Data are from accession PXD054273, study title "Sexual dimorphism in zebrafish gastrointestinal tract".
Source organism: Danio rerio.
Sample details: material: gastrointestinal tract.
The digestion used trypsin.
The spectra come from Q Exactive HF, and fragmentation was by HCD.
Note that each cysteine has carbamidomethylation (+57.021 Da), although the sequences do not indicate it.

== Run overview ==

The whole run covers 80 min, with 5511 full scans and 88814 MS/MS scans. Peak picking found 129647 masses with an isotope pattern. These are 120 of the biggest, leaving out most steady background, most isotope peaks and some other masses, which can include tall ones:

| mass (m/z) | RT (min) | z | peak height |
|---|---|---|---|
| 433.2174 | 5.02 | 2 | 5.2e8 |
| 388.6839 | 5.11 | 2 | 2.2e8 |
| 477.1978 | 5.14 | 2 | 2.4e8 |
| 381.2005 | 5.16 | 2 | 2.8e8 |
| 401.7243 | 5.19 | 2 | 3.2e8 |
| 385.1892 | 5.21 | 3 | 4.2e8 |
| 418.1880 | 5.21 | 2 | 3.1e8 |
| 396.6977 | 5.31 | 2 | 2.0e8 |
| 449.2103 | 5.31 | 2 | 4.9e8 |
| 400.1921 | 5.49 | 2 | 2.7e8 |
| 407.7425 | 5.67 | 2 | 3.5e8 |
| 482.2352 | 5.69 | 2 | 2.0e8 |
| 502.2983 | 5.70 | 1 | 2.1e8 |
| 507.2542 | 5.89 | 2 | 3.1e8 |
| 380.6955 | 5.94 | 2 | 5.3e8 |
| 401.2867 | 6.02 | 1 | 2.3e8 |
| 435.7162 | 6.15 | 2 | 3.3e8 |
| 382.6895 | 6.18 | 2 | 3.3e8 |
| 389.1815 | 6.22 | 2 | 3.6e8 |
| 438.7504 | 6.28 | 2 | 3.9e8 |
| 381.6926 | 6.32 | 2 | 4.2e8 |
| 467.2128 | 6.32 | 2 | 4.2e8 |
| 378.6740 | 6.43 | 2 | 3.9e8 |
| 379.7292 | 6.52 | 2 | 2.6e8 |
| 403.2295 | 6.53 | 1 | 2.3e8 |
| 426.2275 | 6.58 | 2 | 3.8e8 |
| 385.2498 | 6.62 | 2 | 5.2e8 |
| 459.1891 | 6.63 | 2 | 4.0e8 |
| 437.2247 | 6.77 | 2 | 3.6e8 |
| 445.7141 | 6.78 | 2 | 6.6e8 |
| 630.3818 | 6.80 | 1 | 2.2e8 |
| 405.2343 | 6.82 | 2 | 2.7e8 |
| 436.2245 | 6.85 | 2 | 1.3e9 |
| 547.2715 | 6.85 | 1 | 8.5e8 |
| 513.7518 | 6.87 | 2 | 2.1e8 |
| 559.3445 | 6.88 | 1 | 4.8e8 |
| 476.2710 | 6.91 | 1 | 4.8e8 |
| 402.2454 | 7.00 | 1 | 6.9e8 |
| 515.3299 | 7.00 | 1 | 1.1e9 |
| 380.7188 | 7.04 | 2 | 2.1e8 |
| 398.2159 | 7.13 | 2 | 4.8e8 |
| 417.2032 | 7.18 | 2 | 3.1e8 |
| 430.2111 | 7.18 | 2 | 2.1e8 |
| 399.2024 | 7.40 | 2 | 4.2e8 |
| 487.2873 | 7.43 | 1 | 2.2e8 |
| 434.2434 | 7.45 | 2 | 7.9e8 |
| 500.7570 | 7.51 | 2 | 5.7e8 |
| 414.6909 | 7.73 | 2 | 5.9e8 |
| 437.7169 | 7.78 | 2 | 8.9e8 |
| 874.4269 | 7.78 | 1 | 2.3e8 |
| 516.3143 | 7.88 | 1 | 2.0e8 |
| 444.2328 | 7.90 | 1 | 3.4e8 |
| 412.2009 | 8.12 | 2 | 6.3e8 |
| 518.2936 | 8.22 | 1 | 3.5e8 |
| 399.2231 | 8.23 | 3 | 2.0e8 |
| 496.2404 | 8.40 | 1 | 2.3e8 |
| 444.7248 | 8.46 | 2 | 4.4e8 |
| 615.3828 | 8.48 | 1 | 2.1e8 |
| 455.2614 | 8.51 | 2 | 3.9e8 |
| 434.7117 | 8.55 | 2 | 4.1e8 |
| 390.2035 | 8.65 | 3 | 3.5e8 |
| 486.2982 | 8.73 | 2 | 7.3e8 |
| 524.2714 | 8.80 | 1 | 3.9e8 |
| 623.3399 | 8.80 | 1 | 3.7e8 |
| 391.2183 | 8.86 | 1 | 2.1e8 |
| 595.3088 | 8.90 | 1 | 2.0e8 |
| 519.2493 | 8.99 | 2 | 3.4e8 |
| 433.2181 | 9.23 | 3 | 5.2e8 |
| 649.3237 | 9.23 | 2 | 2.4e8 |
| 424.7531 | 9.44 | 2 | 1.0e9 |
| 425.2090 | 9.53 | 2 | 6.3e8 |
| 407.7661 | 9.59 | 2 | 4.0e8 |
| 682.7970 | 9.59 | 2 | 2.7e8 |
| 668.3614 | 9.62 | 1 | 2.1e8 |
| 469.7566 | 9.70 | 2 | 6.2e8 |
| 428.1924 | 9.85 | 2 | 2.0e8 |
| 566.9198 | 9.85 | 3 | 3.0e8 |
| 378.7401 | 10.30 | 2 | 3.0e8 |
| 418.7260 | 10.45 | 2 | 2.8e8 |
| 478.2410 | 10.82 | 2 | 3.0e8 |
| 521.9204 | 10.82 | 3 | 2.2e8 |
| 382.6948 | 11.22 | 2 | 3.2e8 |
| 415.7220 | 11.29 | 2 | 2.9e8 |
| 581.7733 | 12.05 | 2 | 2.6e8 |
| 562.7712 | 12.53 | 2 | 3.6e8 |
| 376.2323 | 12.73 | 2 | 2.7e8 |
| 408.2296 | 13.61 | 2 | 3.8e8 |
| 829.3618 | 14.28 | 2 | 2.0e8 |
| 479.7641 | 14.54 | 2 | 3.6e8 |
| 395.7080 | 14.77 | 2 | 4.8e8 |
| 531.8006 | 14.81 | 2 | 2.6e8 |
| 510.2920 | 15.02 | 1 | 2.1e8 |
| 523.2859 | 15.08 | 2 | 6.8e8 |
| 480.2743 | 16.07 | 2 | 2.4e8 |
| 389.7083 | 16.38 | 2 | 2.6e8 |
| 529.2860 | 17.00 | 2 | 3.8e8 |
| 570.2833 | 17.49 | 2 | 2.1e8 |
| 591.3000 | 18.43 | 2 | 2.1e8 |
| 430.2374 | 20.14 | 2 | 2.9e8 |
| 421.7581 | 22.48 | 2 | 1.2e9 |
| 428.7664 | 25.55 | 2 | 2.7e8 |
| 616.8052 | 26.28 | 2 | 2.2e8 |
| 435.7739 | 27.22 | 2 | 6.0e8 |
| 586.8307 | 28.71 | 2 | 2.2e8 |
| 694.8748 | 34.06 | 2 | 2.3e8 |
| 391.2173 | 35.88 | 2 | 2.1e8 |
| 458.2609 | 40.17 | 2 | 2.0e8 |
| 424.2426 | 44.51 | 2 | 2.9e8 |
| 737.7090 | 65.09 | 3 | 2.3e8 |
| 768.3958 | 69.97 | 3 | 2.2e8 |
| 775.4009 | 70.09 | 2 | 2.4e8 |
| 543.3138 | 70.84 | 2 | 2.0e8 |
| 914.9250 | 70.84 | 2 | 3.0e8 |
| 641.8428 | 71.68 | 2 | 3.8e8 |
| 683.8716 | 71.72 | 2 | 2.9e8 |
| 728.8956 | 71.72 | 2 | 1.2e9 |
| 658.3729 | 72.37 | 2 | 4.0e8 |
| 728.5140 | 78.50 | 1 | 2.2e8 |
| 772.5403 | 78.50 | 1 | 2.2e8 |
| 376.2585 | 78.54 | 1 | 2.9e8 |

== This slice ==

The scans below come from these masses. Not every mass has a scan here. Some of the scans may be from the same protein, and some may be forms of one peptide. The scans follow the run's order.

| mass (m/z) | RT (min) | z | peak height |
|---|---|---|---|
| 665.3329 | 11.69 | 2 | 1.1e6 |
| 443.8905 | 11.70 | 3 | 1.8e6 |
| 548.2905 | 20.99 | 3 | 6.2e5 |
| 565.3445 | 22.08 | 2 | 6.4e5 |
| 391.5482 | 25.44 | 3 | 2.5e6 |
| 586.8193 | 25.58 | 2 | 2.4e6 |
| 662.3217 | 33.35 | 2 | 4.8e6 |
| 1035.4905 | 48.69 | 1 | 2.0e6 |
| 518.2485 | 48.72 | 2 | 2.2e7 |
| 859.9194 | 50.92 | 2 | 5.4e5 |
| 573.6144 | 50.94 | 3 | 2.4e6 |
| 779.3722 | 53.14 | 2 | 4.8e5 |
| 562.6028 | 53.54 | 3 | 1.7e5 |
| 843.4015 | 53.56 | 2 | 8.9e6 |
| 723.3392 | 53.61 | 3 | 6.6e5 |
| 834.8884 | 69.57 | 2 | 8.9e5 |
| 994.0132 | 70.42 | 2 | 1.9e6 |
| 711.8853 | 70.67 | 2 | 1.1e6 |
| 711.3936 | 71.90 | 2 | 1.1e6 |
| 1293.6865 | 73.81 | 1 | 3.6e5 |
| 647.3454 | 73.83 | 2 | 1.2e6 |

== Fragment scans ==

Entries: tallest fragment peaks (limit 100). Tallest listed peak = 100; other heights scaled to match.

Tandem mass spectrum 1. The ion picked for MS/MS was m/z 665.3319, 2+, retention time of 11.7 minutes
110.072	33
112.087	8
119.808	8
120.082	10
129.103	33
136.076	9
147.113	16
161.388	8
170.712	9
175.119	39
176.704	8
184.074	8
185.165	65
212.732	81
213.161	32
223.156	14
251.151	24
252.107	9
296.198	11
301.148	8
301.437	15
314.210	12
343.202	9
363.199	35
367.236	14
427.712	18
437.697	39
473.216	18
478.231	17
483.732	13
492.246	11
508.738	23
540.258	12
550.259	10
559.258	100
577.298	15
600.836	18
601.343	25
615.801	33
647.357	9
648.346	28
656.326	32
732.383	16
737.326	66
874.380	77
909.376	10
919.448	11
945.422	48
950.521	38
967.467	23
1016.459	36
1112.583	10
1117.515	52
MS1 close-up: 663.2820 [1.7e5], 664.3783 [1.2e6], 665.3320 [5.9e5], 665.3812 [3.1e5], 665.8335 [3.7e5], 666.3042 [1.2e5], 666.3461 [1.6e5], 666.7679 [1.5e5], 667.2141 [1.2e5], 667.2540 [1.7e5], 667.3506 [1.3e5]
Interpretation: VLTAAHCVDTSR
Probability correct: 0.99
Next best: n/a
Marked peaks:
| m/z | ion |
|---|---|
| 559.26 | y(10)++ |
| 874.38 | y(7) |
| 737.33 | y(6) |
| 185.17 | a(2) |
| 1117.52 | y(10) |
| 945.42 | y(8) |
| 175.12 | y(1) |
| 437.70 | y(7)++ |
| 1016.46 | y(9) |
| 363.20 | y(3) |
| 110.07 | imm. H |
| 615.80 | y(11)++ |
| 213.16 | b(2) |
| 656.33 | p-H2O++ |
| 967.47 | b(9) |
| 508.74 | y(9)++ |
| 473.22 | y(8)++ |
| 478.23 | y(4) |
| 577.30 | y(5) |
| 367.24 | b(4)-H2O |
| 314.21 | b(3) |
| 296.20 | b(3)-H2O |
| 550.26 | y(10)-H2O++ |
| 112.09 | imm. R-NH3 |

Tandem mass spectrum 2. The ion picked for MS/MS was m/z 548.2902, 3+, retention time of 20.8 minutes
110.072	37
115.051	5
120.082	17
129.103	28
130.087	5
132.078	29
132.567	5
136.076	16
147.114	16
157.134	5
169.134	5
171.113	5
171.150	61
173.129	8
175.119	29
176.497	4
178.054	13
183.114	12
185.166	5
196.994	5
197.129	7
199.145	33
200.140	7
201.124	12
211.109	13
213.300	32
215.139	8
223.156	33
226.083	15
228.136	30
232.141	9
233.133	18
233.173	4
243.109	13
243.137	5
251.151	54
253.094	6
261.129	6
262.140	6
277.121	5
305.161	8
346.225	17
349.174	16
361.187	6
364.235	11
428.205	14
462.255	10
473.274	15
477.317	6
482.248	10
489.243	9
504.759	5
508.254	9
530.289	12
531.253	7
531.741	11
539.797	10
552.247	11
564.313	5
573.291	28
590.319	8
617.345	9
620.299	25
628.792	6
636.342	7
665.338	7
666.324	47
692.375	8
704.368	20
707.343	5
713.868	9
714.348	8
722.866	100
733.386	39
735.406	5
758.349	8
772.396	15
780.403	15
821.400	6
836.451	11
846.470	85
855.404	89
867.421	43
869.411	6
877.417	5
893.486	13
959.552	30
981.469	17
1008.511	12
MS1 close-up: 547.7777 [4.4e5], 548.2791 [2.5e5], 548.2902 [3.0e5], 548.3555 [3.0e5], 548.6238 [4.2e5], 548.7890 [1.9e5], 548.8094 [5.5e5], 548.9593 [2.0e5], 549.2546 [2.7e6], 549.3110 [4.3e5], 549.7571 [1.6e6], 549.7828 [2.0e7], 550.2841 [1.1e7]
Interpretation: VVLGEHDIYKQEGR
Probability correct: 0.99
Next best: n/a
Marked peaks:
| m/z | ion |
|---|---|
| 722.87 | y(12)++ |
| 171.15 | a(2) |
| 666.32 | y(11)++ |
| 110.07 | imm. H |
| 199.15 | b(2) |
| 175.12 | y(1) |
| 573.29 | y(9)++ |
| 136.08 | imm. Y |
| 772.40 | y(13)++ |
| 780.40 | y(6) |
| 893.49 | y(7) |
| 1008.51 | y(8) |
| 482.25 | y(12)+++ |
| 489.24 | y(4) |
| 713.87 | y(12)-H2O++ |
| 617.35 | y(5) |
| 232.14 | y(2) |
| 714.35 | y(12)-NH3++ |
| 361.19 | y(3) |
| 504.76 | y(8)++ |
Further peaks fit a co-eluting peptide: LNYNQISDK, charge 2, m/z 547.78; its peaks: y(1) 147.11, b(2) 228.14, y(2) 262.14, y(3) 349.17, y(4) 462.26, y(5) 590.32, y(7) 867.42, y(8) 981.47

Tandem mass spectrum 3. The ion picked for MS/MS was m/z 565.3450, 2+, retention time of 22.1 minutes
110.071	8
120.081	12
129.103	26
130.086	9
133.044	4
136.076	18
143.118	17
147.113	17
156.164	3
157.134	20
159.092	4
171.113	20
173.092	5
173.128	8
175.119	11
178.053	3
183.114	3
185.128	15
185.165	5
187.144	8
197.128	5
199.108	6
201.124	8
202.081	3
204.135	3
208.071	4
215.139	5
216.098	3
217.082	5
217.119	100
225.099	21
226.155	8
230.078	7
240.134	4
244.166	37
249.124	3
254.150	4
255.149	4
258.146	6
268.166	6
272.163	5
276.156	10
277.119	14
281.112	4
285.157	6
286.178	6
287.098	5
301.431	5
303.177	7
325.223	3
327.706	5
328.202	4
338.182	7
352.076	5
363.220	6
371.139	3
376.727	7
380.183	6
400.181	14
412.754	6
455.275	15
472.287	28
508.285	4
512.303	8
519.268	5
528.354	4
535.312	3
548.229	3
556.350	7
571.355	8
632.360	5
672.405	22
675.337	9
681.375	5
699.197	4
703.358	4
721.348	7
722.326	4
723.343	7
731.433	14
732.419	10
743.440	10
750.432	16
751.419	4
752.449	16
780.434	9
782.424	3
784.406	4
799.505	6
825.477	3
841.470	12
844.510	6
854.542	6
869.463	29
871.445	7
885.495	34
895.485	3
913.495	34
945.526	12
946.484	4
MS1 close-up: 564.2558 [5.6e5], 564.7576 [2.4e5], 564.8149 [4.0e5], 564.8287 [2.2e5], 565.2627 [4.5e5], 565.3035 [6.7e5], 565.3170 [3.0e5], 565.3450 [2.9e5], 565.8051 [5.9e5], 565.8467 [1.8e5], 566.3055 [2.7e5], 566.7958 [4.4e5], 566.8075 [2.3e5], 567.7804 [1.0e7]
Interpretation: LATLVLKDEK
Probability correct: 0.90
Next best: n/a
Marked peaks:
| m/z | ion |
|---|---|
| 129.10 | y(1)-H2O |
| 157.13 | a(2) |
| 147.11 | y(1) |
| 185.13 | b(2) |
| 731.43 | y(6) |
| 276.16 | y(2) |
| 130.09 | y(1)-NH3 |
| 556.35 | p-H2O++ |
| 844.51 | y(7) |
| 258.15 | y(2)-H2O |
| 854.54 | b(8) |
| 268.17 | b(3)-H2O |
| 286.18 | b(3) |
| 632.36 | y(5) |
| 519.27 | y(4) |

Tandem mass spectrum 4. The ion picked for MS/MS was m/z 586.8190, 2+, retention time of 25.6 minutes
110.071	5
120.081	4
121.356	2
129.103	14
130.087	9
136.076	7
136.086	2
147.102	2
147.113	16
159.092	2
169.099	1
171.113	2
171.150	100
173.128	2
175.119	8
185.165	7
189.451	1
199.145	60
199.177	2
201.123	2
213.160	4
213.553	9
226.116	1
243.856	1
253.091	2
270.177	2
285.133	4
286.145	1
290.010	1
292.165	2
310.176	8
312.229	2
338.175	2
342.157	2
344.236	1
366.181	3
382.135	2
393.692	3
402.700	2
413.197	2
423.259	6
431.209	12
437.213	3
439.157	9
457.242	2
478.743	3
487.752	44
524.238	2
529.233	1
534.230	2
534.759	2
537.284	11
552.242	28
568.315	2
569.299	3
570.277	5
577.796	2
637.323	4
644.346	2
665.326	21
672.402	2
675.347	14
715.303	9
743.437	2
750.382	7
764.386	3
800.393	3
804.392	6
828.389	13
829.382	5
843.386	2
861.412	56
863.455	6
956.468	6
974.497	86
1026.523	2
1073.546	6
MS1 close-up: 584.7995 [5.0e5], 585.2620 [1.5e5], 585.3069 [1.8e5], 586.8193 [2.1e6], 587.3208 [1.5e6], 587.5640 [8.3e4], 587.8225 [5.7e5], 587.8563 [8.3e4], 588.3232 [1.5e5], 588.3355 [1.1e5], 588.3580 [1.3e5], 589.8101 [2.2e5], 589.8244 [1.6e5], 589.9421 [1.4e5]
Compared with scan 2, the neutral mass is about 470.23 Da lighter. Recurring here: scan 2's b(2). Shifted by that mass, divided by the ion's charge: that scan's y(6) to 310.18 (y(2) here), y(7) to 423.26 (y(3) here), y(9)++ to 338.18 (y(5)++ here), y(11)++ to 431.21 (y(7)++ here), y(12)++ to 487.75 (y(8)++ here).
Interpretation: VVLGEHDIYK
Probability correct: 0.99
Next best: n/a
Marked peaks:
| m/z | ion |
|---|---|
| 171.15 | a(2) |
| 974.50 | y(8) |
| 199.15 | b(2) |
| 861.41 | y(7) |
| 487.75 | y(8)++ |
| 147.11 | y(1) |
| 675.35 | y(5) |
| 129.10 | y(1)-H2O |
| 431.21 | y(7)++ |
| 537.28 | y(9)++ |
| 130.09 | y(1)-NH3 |
| 439.16 | internal GEHD |
| 310.18 | y(2) |
| 136.08 | imm. Y |
| 750.38 | b(7) |
| 185.17 | internal VL-CO |
| 804.39 | y(6) |
| 1073.55 | y(9) |
| 956.47 | y(8)-H2O |
| 863.46 | b(8) |
| 423.26 | y(3) |
| 110.07 | imm. H |
| 213.16 | internal VL |
| 437.21 | internal LGEH |
| 393.69 | y(6)-H2O++ |
| 478.74 | y(8)-H2O++ |
| 1026.52 | b(9) |
| 171.11 | internal LG |
| 402.70 | y(6)++ |
| 253.09 | internal HD |
| 843.39 | y(7)-H2O |
| 382.14 | internal EHD |
| 312.23 | b(3) |
| 292.17 | y(2)-H2O |
| 338.18 | y(5)++ |

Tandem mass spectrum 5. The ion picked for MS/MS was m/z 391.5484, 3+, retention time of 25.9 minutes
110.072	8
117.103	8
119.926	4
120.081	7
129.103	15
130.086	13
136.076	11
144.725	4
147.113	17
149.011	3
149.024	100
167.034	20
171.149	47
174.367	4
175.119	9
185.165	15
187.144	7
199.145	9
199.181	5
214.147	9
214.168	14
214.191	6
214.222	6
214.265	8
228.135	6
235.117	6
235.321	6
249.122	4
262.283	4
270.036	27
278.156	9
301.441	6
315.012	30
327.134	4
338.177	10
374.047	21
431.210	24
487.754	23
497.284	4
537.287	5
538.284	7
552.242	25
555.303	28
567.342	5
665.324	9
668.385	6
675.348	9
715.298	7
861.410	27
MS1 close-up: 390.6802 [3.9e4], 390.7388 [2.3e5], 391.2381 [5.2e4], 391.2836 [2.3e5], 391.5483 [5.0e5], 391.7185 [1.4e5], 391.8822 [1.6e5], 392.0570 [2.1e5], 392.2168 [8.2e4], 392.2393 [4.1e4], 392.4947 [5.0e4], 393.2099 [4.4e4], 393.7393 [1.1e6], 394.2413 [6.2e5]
The same neutral mass as scan 4, at another charge and at about the same time. The peaks in common include that scan's b(2), y(1), y(5), y(5)++, y(7), y(7)++, y(8)++ and y(9)++.
Interpretation: VVLGEHDIYK
Probability correct: 0.99
Next best: n/a
Marked peaks:
| m/z | ion |
|---|---|
| 171.15 | a(2) |
| 861.41 | y(7) |
| 431.21 | y(7)++ |
| 487.75 | y(8)++ |
| 147.11 | y(1) |
| 129.10 | y(1)-H2O |
| 130.09 | y(1)-NH3 |
| 136.08 | imm. Y |
| 338.18 | y(5)++ |
| 199.15 | b(2) |
| 675.35 | y(5) |
| 110.07 | imm. H |
| 538.28 | y(4) |
| 537.29 | y(9)++ |

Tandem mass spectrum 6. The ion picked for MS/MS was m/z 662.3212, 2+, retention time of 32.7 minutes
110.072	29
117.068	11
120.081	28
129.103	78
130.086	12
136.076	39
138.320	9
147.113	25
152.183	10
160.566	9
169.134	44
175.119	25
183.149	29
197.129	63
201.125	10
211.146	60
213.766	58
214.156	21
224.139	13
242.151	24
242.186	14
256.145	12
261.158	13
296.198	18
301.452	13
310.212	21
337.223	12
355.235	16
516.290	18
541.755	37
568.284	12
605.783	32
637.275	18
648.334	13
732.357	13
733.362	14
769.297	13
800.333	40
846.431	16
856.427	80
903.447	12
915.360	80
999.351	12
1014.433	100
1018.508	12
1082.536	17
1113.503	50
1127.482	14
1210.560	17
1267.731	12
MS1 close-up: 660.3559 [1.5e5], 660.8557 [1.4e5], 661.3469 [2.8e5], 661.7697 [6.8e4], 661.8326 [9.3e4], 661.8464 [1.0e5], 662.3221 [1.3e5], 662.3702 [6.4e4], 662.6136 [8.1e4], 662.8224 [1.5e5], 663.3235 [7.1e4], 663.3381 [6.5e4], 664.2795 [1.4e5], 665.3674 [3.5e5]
Interpretation: LPVVDYNTCSR
Probability correct: 0.99
Next best: n/a
Marked peaks:
| m/z | ion |
|---|---|
| 1014.43 | y(8) |
| 915.36 | y(7) |
| 211.15 | b(2) |
| 1113.50 | y(9) |
| 800.33 | y(6) |
| 136.08 | imm. Y |
| 605.78 | y(10)++ |
| 183.15 | a(2) |
| 175.12 | y(1) |
| 310.21 | b(3) |
| 296.20 | internal PVV |
| 637.28 | y(5) |
| 1210.56 | y(10) |

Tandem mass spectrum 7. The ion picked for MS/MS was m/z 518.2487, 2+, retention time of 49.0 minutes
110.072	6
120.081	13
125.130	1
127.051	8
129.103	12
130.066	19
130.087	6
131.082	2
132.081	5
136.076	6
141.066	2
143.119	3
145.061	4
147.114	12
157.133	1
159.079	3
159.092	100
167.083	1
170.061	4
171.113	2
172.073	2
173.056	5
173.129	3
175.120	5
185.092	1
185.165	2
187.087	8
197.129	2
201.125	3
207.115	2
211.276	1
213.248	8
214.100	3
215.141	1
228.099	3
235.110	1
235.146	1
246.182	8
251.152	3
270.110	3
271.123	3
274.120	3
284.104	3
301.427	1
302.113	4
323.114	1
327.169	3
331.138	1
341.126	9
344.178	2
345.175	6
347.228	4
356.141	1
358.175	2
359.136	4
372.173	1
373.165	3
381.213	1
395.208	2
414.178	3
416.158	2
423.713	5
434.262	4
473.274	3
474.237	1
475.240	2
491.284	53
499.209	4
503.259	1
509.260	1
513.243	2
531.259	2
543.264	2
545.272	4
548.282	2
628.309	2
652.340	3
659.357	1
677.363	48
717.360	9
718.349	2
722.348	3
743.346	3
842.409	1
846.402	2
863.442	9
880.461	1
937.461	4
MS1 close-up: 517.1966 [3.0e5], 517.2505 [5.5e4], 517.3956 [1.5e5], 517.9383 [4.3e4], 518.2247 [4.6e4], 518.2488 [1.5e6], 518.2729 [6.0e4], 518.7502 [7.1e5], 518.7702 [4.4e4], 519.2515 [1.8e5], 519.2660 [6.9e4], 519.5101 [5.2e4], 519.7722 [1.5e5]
Interpretation: GDWWGSTVK
Probability correct: 0.99
Next best: n/a
Marked peaks:
| m/z | ion |
|---|---|
| 159.09 | imm. W |
| 491.28 | y(5) |
| 677.36 | y(6) |
| 129.10 | y(1)-H2O |
| 147.11 | y(1) |
| 863.44 | y(7) |
| 341.13 | b(3)-H2O |
| 246.18 | y(2) |
| 130.09 | y(1)-NH3 |
| 345.18 | internal WW-CO |
| 423.71 | y(7)-NH3++ |
| 173.06 | b(2) |
| 145.06 | a(2) |
| 434.26 | y(4) |
| 302.11 | internal DW |
| 359.14 | b(3) |
| 347.23 | y(3) |
| 201.13 | internal TV |
| 173.13 | internal TV-CO |
| 473.27 | y(5)-H2O |
| 373.17 | internal WW |
| 274.12 | internal DW-CO |
| 659.36 | y(6)-H2O |
| 331.14 | a(3) |

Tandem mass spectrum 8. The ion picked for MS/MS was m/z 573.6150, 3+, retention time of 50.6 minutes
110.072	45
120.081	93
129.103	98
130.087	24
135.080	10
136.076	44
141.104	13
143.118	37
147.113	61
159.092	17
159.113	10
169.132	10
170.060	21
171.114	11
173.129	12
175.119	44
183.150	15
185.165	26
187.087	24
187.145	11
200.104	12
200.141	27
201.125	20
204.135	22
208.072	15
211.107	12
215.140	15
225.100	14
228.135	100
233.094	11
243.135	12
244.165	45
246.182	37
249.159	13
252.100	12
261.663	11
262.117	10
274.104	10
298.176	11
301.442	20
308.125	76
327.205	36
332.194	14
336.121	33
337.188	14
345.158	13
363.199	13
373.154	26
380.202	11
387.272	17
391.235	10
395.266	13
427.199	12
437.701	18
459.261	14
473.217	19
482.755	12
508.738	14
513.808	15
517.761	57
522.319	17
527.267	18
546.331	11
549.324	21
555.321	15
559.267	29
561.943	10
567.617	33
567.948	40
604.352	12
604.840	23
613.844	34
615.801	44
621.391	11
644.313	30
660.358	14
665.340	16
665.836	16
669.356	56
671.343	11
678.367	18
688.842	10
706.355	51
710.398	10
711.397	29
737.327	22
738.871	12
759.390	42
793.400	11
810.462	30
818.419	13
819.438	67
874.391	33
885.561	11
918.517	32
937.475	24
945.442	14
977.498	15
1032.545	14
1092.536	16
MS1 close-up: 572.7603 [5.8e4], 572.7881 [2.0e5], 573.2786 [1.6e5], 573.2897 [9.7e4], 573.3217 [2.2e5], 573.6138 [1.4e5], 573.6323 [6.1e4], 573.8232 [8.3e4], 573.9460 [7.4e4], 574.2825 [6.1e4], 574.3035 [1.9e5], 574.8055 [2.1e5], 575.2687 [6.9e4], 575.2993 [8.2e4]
Against scan 1, this peptide measures about 389.17 Da heavier. Shared peaks include that scan's y(6), y(7), y(7)++, y(8), y(8)++, y(9)++, y(10)++ and y(11)++.
Interpretation: QNFVLTAAHCVDTSR
Probability correct: 0.99
Next best: n/a
Marked peaks:
| m/z | ion |
|---|---|
| 120.08 | imm. F |
| 110.07 | imm. H |
| 175.12 | y(1) |
| 615.80 | y(11)++ |
| 567.95 | p-NH3+++ |
| 567.62 | p-H2O+++ |
| 874.39 | y(7) |
| 559.27 | y(10)++ |
| 373.15 | b(3)-NH3 |
| 737.33 | y(6) |
| 473.22 | y(8)++ |
| 437.70 | y(7)++ |
| 665.84 | y(12)++ iso1 |
| 665.34 | y(12)++ |
| 945.44 | y(8) |
| 225.10 | b(2)-H2O |
| 508.74 | y(9)++ |
| 363.20 | y(3) |
| 738.87 | y(13)++ |
| 482.76 | b(9)-H2O++ |

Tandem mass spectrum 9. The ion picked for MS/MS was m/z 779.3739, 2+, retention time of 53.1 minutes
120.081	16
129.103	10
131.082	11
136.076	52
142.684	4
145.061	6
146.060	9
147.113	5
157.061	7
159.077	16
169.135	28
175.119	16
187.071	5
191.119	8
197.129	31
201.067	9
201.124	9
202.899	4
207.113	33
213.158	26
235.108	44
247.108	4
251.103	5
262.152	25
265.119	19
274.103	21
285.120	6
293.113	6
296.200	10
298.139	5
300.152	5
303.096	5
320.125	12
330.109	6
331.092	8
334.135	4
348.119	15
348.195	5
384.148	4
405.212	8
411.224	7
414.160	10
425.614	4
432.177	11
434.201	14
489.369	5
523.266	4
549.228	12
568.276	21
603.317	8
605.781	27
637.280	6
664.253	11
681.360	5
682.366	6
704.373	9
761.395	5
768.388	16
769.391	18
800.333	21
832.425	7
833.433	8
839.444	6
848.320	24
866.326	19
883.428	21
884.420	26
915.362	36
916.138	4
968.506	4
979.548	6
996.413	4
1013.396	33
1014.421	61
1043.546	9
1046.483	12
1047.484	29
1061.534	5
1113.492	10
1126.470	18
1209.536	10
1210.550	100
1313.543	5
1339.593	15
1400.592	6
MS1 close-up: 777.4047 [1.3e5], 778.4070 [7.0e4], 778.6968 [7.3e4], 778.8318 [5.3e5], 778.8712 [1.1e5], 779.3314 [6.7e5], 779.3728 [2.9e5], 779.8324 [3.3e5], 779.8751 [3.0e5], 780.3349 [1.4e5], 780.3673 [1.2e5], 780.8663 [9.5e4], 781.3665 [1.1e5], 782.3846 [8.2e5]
Compared with scan 6, the neutral mass is about 234.11 Da heavier. Shared peaks include that scan's y(1), y(5), y(6), y(7), y(8), y(9), y(10) and y(10)++.
Interpretation: AYLPVVDYNTCSR
Probability correct: 0.99
Next best: n/a
Marked peaks:
| m/z | ion |
|---|---|
| 1210.55 | y(10) |
| 1014.42 | y(8) |
| 136.08 | imm. Y |
| 235.11 | b(2) |
| 915.36 | y(7) |
| 207.11 | a(2) |
| 605.78 | y(10)++ |
| 262.15 | y(2) |
| 800.33 | y(6) |
| 175.12 | y(1) |
| 1113.49 | y(9) |
| 296.20 | internal PVV |
| 411.22 | internal PVVD |
| 637.28 | y(5) |
| 348.20 | b(3) |
| 996.41 | y(8)-H2O |

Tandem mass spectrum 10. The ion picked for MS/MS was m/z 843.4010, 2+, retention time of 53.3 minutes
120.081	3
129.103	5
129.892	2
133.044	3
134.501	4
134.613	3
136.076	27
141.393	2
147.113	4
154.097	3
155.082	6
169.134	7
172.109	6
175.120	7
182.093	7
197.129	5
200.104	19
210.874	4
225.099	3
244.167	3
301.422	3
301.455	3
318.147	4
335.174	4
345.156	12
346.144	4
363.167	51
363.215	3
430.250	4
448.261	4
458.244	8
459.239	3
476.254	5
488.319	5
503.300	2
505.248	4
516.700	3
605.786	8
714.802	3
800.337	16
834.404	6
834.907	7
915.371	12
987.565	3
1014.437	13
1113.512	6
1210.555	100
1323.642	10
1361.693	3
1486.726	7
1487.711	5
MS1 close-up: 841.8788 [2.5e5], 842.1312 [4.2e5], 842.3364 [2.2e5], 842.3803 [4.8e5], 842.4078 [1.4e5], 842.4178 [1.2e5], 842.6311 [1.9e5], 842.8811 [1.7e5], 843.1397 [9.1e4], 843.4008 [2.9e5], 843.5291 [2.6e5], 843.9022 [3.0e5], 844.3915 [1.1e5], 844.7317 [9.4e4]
Relative to scan 9, the neutral mass is about 128.05 Da heavier. Shared peaks include that scan's y(1), y(6), y(7), y(8), y(9), y(10) and y(10)++. Shifted by that mass: scan 9's b(2) to 363.17 (b(3) here), b(3) to 476.25 (b(4) here).
Interpretation: QAYLPVVDYNTCSR
Probability correct: 0.99
Next best: n/a
Marked peaks:
| m/z | ion |
|---|---|
| 1210.56 | y(10) |
| 363.17 | b(3) |
| 136.08 | imm. Y |
| 200.10 | b(2) |
| 800.34 | y(6) |
| 1014.44 | y(8) |
| 915.37 | y(7) |
| 345.16 | b(3)-H2O |
| 1323.64 | y(11) |
| 605.79 | y(10)++ |
| 458.24 | b(4)-H2O |
| 834.91 | p-NH3++ |
| 169.13 | internal PV-CO |
| 175.12 | y(1) |
| 1486.73 | y(12) |
| 182.09 | b(2)-H2O |
| 172.11 | a(2) |
| 834.40 | p-H2O++ |
| 1113.51 | y(9) |
| 476.25 | b(4) |
| 197.13 | internal PV |
| 335.17 | a(3) |
| 448.26 | a(4) |
| 346.14 | b(3)-NH3 |
| 133.04 | imm. C(cam) |

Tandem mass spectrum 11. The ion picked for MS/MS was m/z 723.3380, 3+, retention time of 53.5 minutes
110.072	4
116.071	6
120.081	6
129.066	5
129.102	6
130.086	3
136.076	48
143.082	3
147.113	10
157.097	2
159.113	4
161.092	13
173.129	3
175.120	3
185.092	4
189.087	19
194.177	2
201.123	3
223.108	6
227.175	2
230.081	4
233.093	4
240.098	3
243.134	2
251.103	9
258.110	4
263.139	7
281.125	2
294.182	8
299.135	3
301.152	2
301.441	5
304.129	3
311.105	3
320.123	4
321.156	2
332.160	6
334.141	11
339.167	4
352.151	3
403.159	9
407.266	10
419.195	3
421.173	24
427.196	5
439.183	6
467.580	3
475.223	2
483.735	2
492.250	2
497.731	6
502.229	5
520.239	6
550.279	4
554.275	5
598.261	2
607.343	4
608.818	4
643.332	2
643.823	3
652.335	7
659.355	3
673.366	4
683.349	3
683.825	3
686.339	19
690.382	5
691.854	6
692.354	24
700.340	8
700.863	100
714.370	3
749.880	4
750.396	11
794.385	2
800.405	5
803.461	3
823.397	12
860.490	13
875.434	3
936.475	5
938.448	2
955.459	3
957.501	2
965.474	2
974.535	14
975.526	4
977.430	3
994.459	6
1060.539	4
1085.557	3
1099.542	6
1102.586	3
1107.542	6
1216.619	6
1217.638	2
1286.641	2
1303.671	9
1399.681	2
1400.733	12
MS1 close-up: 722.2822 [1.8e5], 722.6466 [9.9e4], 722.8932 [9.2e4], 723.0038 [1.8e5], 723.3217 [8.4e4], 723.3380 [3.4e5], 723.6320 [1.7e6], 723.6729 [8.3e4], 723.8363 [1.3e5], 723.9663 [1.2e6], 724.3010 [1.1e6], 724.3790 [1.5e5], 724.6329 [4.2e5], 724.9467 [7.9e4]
Interpretation: EQYM(ox)TVSNVYIHPNWNR selected as M+1
Probability correct: 0.99
Next best: n/a
Marked peaks:
| m/z | ion |
|---|---|
| 136.08 | imm. Y |
| 421.17 | b(3) |
| 686.34 | y(5) |
| 823.40 | y(6) |
| 403.16 | b(3)-H2O |
| 700.34 | y(11)++ |
| 1099.54 | y(8) |
| 800.41 | y(13)++ |
| 936.48 | y(7) |
| 110.07 | imm. H |
| 749.88 | y(12)++ |
| 550.28 | y(8)++ |
| 258.11 | b(2) |
| 955.46 | y(15)++ |
| 240.10 | b(2)-H2O |
| 175.12 | y(1) |
| 301.15 | internal VSN |
| 1399.68 | y(11) |

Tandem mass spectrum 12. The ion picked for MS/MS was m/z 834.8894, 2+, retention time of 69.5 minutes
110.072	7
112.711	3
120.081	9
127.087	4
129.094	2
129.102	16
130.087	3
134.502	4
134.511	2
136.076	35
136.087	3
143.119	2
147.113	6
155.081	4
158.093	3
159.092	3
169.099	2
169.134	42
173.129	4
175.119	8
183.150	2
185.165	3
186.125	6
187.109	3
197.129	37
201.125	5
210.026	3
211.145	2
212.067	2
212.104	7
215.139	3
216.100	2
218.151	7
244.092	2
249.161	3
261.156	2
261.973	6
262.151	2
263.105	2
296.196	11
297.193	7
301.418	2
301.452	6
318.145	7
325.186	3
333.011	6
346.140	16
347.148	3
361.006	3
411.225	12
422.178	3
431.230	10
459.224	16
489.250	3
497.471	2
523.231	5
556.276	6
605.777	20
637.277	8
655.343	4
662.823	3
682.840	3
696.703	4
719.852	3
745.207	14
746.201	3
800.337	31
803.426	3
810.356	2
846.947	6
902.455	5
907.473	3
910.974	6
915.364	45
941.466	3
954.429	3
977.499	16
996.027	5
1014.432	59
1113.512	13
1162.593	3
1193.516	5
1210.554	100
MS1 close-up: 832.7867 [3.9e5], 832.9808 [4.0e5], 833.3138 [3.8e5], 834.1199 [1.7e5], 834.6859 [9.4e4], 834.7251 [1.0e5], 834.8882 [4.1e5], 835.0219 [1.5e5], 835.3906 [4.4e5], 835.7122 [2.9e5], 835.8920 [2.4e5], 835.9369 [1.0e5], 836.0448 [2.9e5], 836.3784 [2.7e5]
Against scan 10, this peptide measures about 17.02 Da lighter. Shared peaks include that scan's y(1), y(6), y(7), y(8), y(10) and y(10)++. Moved by the same mass: that scan's b(3) to 346.14, b(4) to 459.22.
Interpretation: (pyro)-QAYLPVVDYNTCSR
Probability correct: 0.99
Next best: n/a
Marked peaks:
| m/z | ion |
|---|---|
| 1210.55 | y(10) |
| 1014.43 | y(8) |
| 915.36 | y(7) |
| 169.13 | internal PV-CO |
| 197.13 | internal PV |
| 136.08 | imm. Y |
| 800.34 | y(6) |
| 605.78 | y(10)++ |
| 346.14 | b(3) |
| 459.22 | b(4) |
| 411.23 | internal PVVD |
| 296.20 | internal PVV |
| 431.23 | a(4) |
| 637.28 | y(5) |
| 175.12 | y(1) |
| 318.15 | a(3) |
| 556.28 | b(5) |
| 523.23 | y(4) |
| 155.08 | a(2) |
| 655.34 | b(6) |
| 422.18 | y(3) |
| 158.09 | y(1)-NH3 |
| 262.15 | y(2) |
| 183.15 | internal LP-CO |
| 216.10 | internal NT |
| 211.15 | internal LP |

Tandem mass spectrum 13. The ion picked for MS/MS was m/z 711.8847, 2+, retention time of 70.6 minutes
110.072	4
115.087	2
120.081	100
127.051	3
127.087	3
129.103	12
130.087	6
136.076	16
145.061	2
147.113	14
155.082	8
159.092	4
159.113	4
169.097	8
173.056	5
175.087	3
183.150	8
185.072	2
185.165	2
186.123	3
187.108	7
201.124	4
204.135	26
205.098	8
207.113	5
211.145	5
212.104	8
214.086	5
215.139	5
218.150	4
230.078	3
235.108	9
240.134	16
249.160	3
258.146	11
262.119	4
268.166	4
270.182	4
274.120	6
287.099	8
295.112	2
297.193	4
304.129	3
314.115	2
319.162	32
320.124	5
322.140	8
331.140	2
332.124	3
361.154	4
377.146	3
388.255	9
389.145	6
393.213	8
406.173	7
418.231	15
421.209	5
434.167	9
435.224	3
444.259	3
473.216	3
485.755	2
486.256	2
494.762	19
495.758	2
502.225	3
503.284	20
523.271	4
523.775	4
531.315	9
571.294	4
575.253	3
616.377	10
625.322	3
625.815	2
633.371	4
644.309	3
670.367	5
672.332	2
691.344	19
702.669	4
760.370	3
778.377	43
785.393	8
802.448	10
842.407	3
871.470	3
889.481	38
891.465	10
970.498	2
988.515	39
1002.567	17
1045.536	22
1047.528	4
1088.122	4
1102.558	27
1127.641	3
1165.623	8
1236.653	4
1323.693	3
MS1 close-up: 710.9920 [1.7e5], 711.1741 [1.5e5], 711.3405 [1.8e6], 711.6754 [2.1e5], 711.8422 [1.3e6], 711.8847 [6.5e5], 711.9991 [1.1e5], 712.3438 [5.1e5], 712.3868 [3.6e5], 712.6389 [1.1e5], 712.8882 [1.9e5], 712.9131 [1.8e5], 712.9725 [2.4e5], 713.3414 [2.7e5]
Interpretation: VSAYISWIN(deam)GIAK
Probability correct: 0.99
Next best: n/a
Marked peaks:
| m/z | ion |
|---|---|
| 889.48 | y(8) |
| 503.28 | y(5) |
| 1002.57 | y(9) |
| 240.13 | b(3)-H2O |
| 136.08 | imm. Y |
| 147.11 | y(1) |
| 129.10 | y(1)-H2O |
| 258.15 | b(3) |
| 802.45 | y(7) |
| 388.26 | y(4) |
| 169.10 | b(2)-H2O |
| 322.14 | internal SAY |
| 393.21 | y(7)-NH3++ |
| 1165.62 | y(10) |
| 187.11 | b(2) |
| 130.09 | y(1)-NH3 |
| 421.21 | b(4) |
| 201.12 | y(2)-NH3 |
| 159.09 | imm. W |
| 1236.65 | y(11) |
| 218.15 | y(2) |
| 159.11 | a(2) |
| 871.47 | y(8)-H2O |
| 435.22 | internal SAYI |
| 1323.69 | y(12) |
| 304.13 | internal SAY-H2O |
| 486.26 | y(5)-NH3 |

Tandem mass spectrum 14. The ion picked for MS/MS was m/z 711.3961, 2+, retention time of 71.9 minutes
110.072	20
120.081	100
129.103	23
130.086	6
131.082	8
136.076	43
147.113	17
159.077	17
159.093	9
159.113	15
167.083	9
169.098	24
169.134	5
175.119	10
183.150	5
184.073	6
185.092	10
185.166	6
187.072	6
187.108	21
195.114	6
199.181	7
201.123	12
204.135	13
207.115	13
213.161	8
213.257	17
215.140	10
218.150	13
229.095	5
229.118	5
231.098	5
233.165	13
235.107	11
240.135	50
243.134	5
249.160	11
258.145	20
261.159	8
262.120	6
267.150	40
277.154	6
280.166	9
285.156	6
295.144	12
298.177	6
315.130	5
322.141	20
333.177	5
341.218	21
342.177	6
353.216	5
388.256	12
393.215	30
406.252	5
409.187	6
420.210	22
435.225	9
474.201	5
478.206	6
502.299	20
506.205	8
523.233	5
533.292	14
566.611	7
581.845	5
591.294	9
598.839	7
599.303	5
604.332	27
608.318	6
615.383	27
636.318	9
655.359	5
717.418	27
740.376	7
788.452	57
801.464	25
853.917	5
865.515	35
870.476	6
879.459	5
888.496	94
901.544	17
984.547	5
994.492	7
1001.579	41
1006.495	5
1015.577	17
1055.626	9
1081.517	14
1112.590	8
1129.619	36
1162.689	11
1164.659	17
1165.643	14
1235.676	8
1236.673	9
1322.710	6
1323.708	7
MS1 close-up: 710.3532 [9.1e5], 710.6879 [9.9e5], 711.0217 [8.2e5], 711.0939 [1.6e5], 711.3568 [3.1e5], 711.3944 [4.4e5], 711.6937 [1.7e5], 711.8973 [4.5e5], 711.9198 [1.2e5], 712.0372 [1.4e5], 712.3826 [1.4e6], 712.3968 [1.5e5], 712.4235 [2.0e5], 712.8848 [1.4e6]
Compared with scan 13, this peptide measures about 0.98 Da lighter. The peaks in common include that scan's b(2), b(3), y(1), y(2) and y(4). Shifted by that mass: that scan's y(5) to 502.30, y(7) to 801.46, y(8) to 888.50, y(9) to 1001.58, y(11) to 1235.68.
Interpretation: VSAYISWINGIAK
Probability correct: 0.99
Next best: n/a
Marked peaks:
| m/z | ion |
|---|---|
| 888.50 | y(8) |
| 240.14 | b(3)-H2O |
| 136.08 | imm. Y |
| 1001.58 | y(9) |
| 615.38 | y(6) |
| 801.46 | y(7) |
| 169.10 | b(2)-H2O |
| 129.10 | y(1)-H2O |
| 187.11 | b(2) |
| 502.30 | y(5) |
| 258.15 | b(3) |
| 322.14 | internal SAY |
| 147.11 | y(1) |
| 159.11 | a(2) |
| 218.15 | y(2) |
| 388.26 | y(4) |
| 201.12 | y(2)-NH3 |
| 1236.67 | y(11) iso1 |
| 435.23 | internal SAYI |
| 159.09 | imm. W |
| 1235.68 | y(11) |
| 1323.71 | y(12) iso1 |
| 130.09 | y(1)-NH3 |
| 1322.71 | y(12) |
| 285.16 | internal ING |
| 984.55 | y(9)-NH3 |

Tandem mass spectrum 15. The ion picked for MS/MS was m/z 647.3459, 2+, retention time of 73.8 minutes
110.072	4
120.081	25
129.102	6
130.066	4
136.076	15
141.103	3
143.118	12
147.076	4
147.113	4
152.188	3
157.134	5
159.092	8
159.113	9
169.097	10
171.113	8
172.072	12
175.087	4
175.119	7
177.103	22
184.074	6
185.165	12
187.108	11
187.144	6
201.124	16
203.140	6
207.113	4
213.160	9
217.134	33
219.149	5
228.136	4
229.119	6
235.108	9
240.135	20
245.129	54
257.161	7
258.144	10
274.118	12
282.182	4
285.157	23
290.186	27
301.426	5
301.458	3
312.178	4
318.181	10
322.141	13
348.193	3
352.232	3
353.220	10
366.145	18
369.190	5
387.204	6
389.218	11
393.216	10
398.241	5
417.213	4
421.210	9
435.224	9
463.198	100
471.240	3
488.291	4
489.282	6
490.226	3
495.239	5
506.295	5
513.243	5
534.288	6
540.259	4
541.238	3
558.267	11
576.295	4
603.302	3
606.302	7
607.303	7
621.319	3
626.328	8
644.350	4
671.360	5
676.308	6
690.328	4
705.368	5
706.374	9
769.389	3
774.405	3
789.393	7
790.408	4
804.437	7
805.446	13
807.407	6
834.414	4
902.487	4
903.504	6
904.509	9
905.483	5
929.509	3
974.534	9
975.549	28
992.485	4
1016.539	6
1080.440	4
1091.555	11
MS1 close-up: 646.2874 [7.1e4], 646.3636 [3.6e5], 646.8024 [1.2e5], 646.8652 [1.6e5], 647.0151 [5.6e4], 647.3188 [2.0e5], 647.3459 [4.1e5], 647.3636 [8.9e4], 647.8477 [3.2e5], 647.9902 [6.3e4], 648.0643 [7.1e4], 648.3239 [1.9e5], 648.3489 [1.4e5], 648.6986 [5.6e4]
Against scan 13, the neutral mass is about 129.08 Da lighter. The peaks in common include scan 13's b(2), b(3) and b(4).
Interpretation: VSAYISWINGIA
Probability correct: 0.85
Next best: anything else (prob. 0.15)
Marked peaks:
| m/z | ion |
|---|---|
| 240.14 | b(3)-H2O |
| 136.08 | imm. Y |
| 187.11 | b(2) |
| 1091.56 | b(10) |
| 393.22 | a(4) |
| 258.14 | b(3) |
| 169.10 | b(2)-H2O |
| 159.11 | a(2) |
| 421.21 | b(4) |
| 159.09 | imm. W |
| 789.39 | b(7)-H2O |
| 203.14 | y(2) |
| 807.41 | b(7) |
| 534.29 | b(5) |
| 506.30 | a(5) |
| 902.49 | b(8)-H2O |
| 621.32 | b(6) |

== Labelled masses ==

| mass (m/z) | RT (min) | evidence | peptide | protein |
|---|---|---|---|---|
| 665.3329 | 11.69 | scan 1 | VLTAAHCVDTSR | cela1.6 |
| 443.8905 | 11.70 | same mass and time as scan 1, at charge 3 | VLTAAHCVDTSR | cela1.6 |
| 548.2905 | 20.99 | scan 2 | VVLGEHDIYKQEGR | cela1.6 |
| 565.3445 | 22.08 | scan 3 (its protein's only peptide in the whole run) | LATLVLKDEK | ctr9 (rests on one peptide) |
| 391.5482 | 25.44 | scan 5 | VVLGEHDIYK | cela1.6 |
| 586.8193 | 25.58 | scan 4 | VVLGEHDIYK | cela1.6 |
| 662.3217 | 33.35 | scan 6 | LPVVDYNTCSR | cela1.6 |
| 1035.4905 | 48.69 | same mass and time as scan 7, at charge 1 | GDWWGSTVK | cela1.6 |
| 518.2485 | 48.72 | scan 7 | GDWWGSTVK | cela1.6 |
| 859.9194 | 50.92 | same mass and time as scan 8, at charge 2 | QNFVLTAAHCVDTSR | cela1.6 |
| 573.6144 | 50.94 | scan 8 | QNFVLTAAHCVDTSR | cela1.6 |
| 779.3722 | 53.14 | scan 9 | AYLPVVDYNTCSR | cela1.6 |
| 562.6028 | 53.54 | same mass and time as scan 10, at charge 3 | QAYLPVVDYNTCSR | cela1.6 |
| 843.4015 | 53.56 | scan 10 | QAYLPVVDYNTCSR | cela1.6 |
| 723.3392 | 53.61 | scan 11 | EQYM(ox)TVSNVYIHPNWNR selected as M+1 | cela1.6 |
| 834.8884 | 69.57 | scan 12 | (pyro)-QAYLPVVDYNTCSR | cela1.6 |
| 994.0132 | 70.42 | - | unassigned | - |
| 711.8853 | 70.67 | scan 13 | VSAYISWIN(deam)GIAK | cela1.6 |
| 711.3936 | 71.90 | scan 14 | VSAYISWINGIAK | cela1.6 |
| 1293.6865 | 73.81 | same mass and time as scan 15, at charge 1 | VSAYISWINGIA | cela1.6 |
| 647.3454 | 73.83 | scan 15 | VSAYISWINGIA | cela1.6 |

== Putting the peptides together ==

- Scans 1, 2, 4, 5, 6, 7, 8, 9, 10, 11, 12, 13, 14 and 15: 11 peptides of pancreatic elastase (cela1.6, Q6AZC0). These scans cover residues 66-80, 84-114, 176-198 and 254-266 of its 266 residues.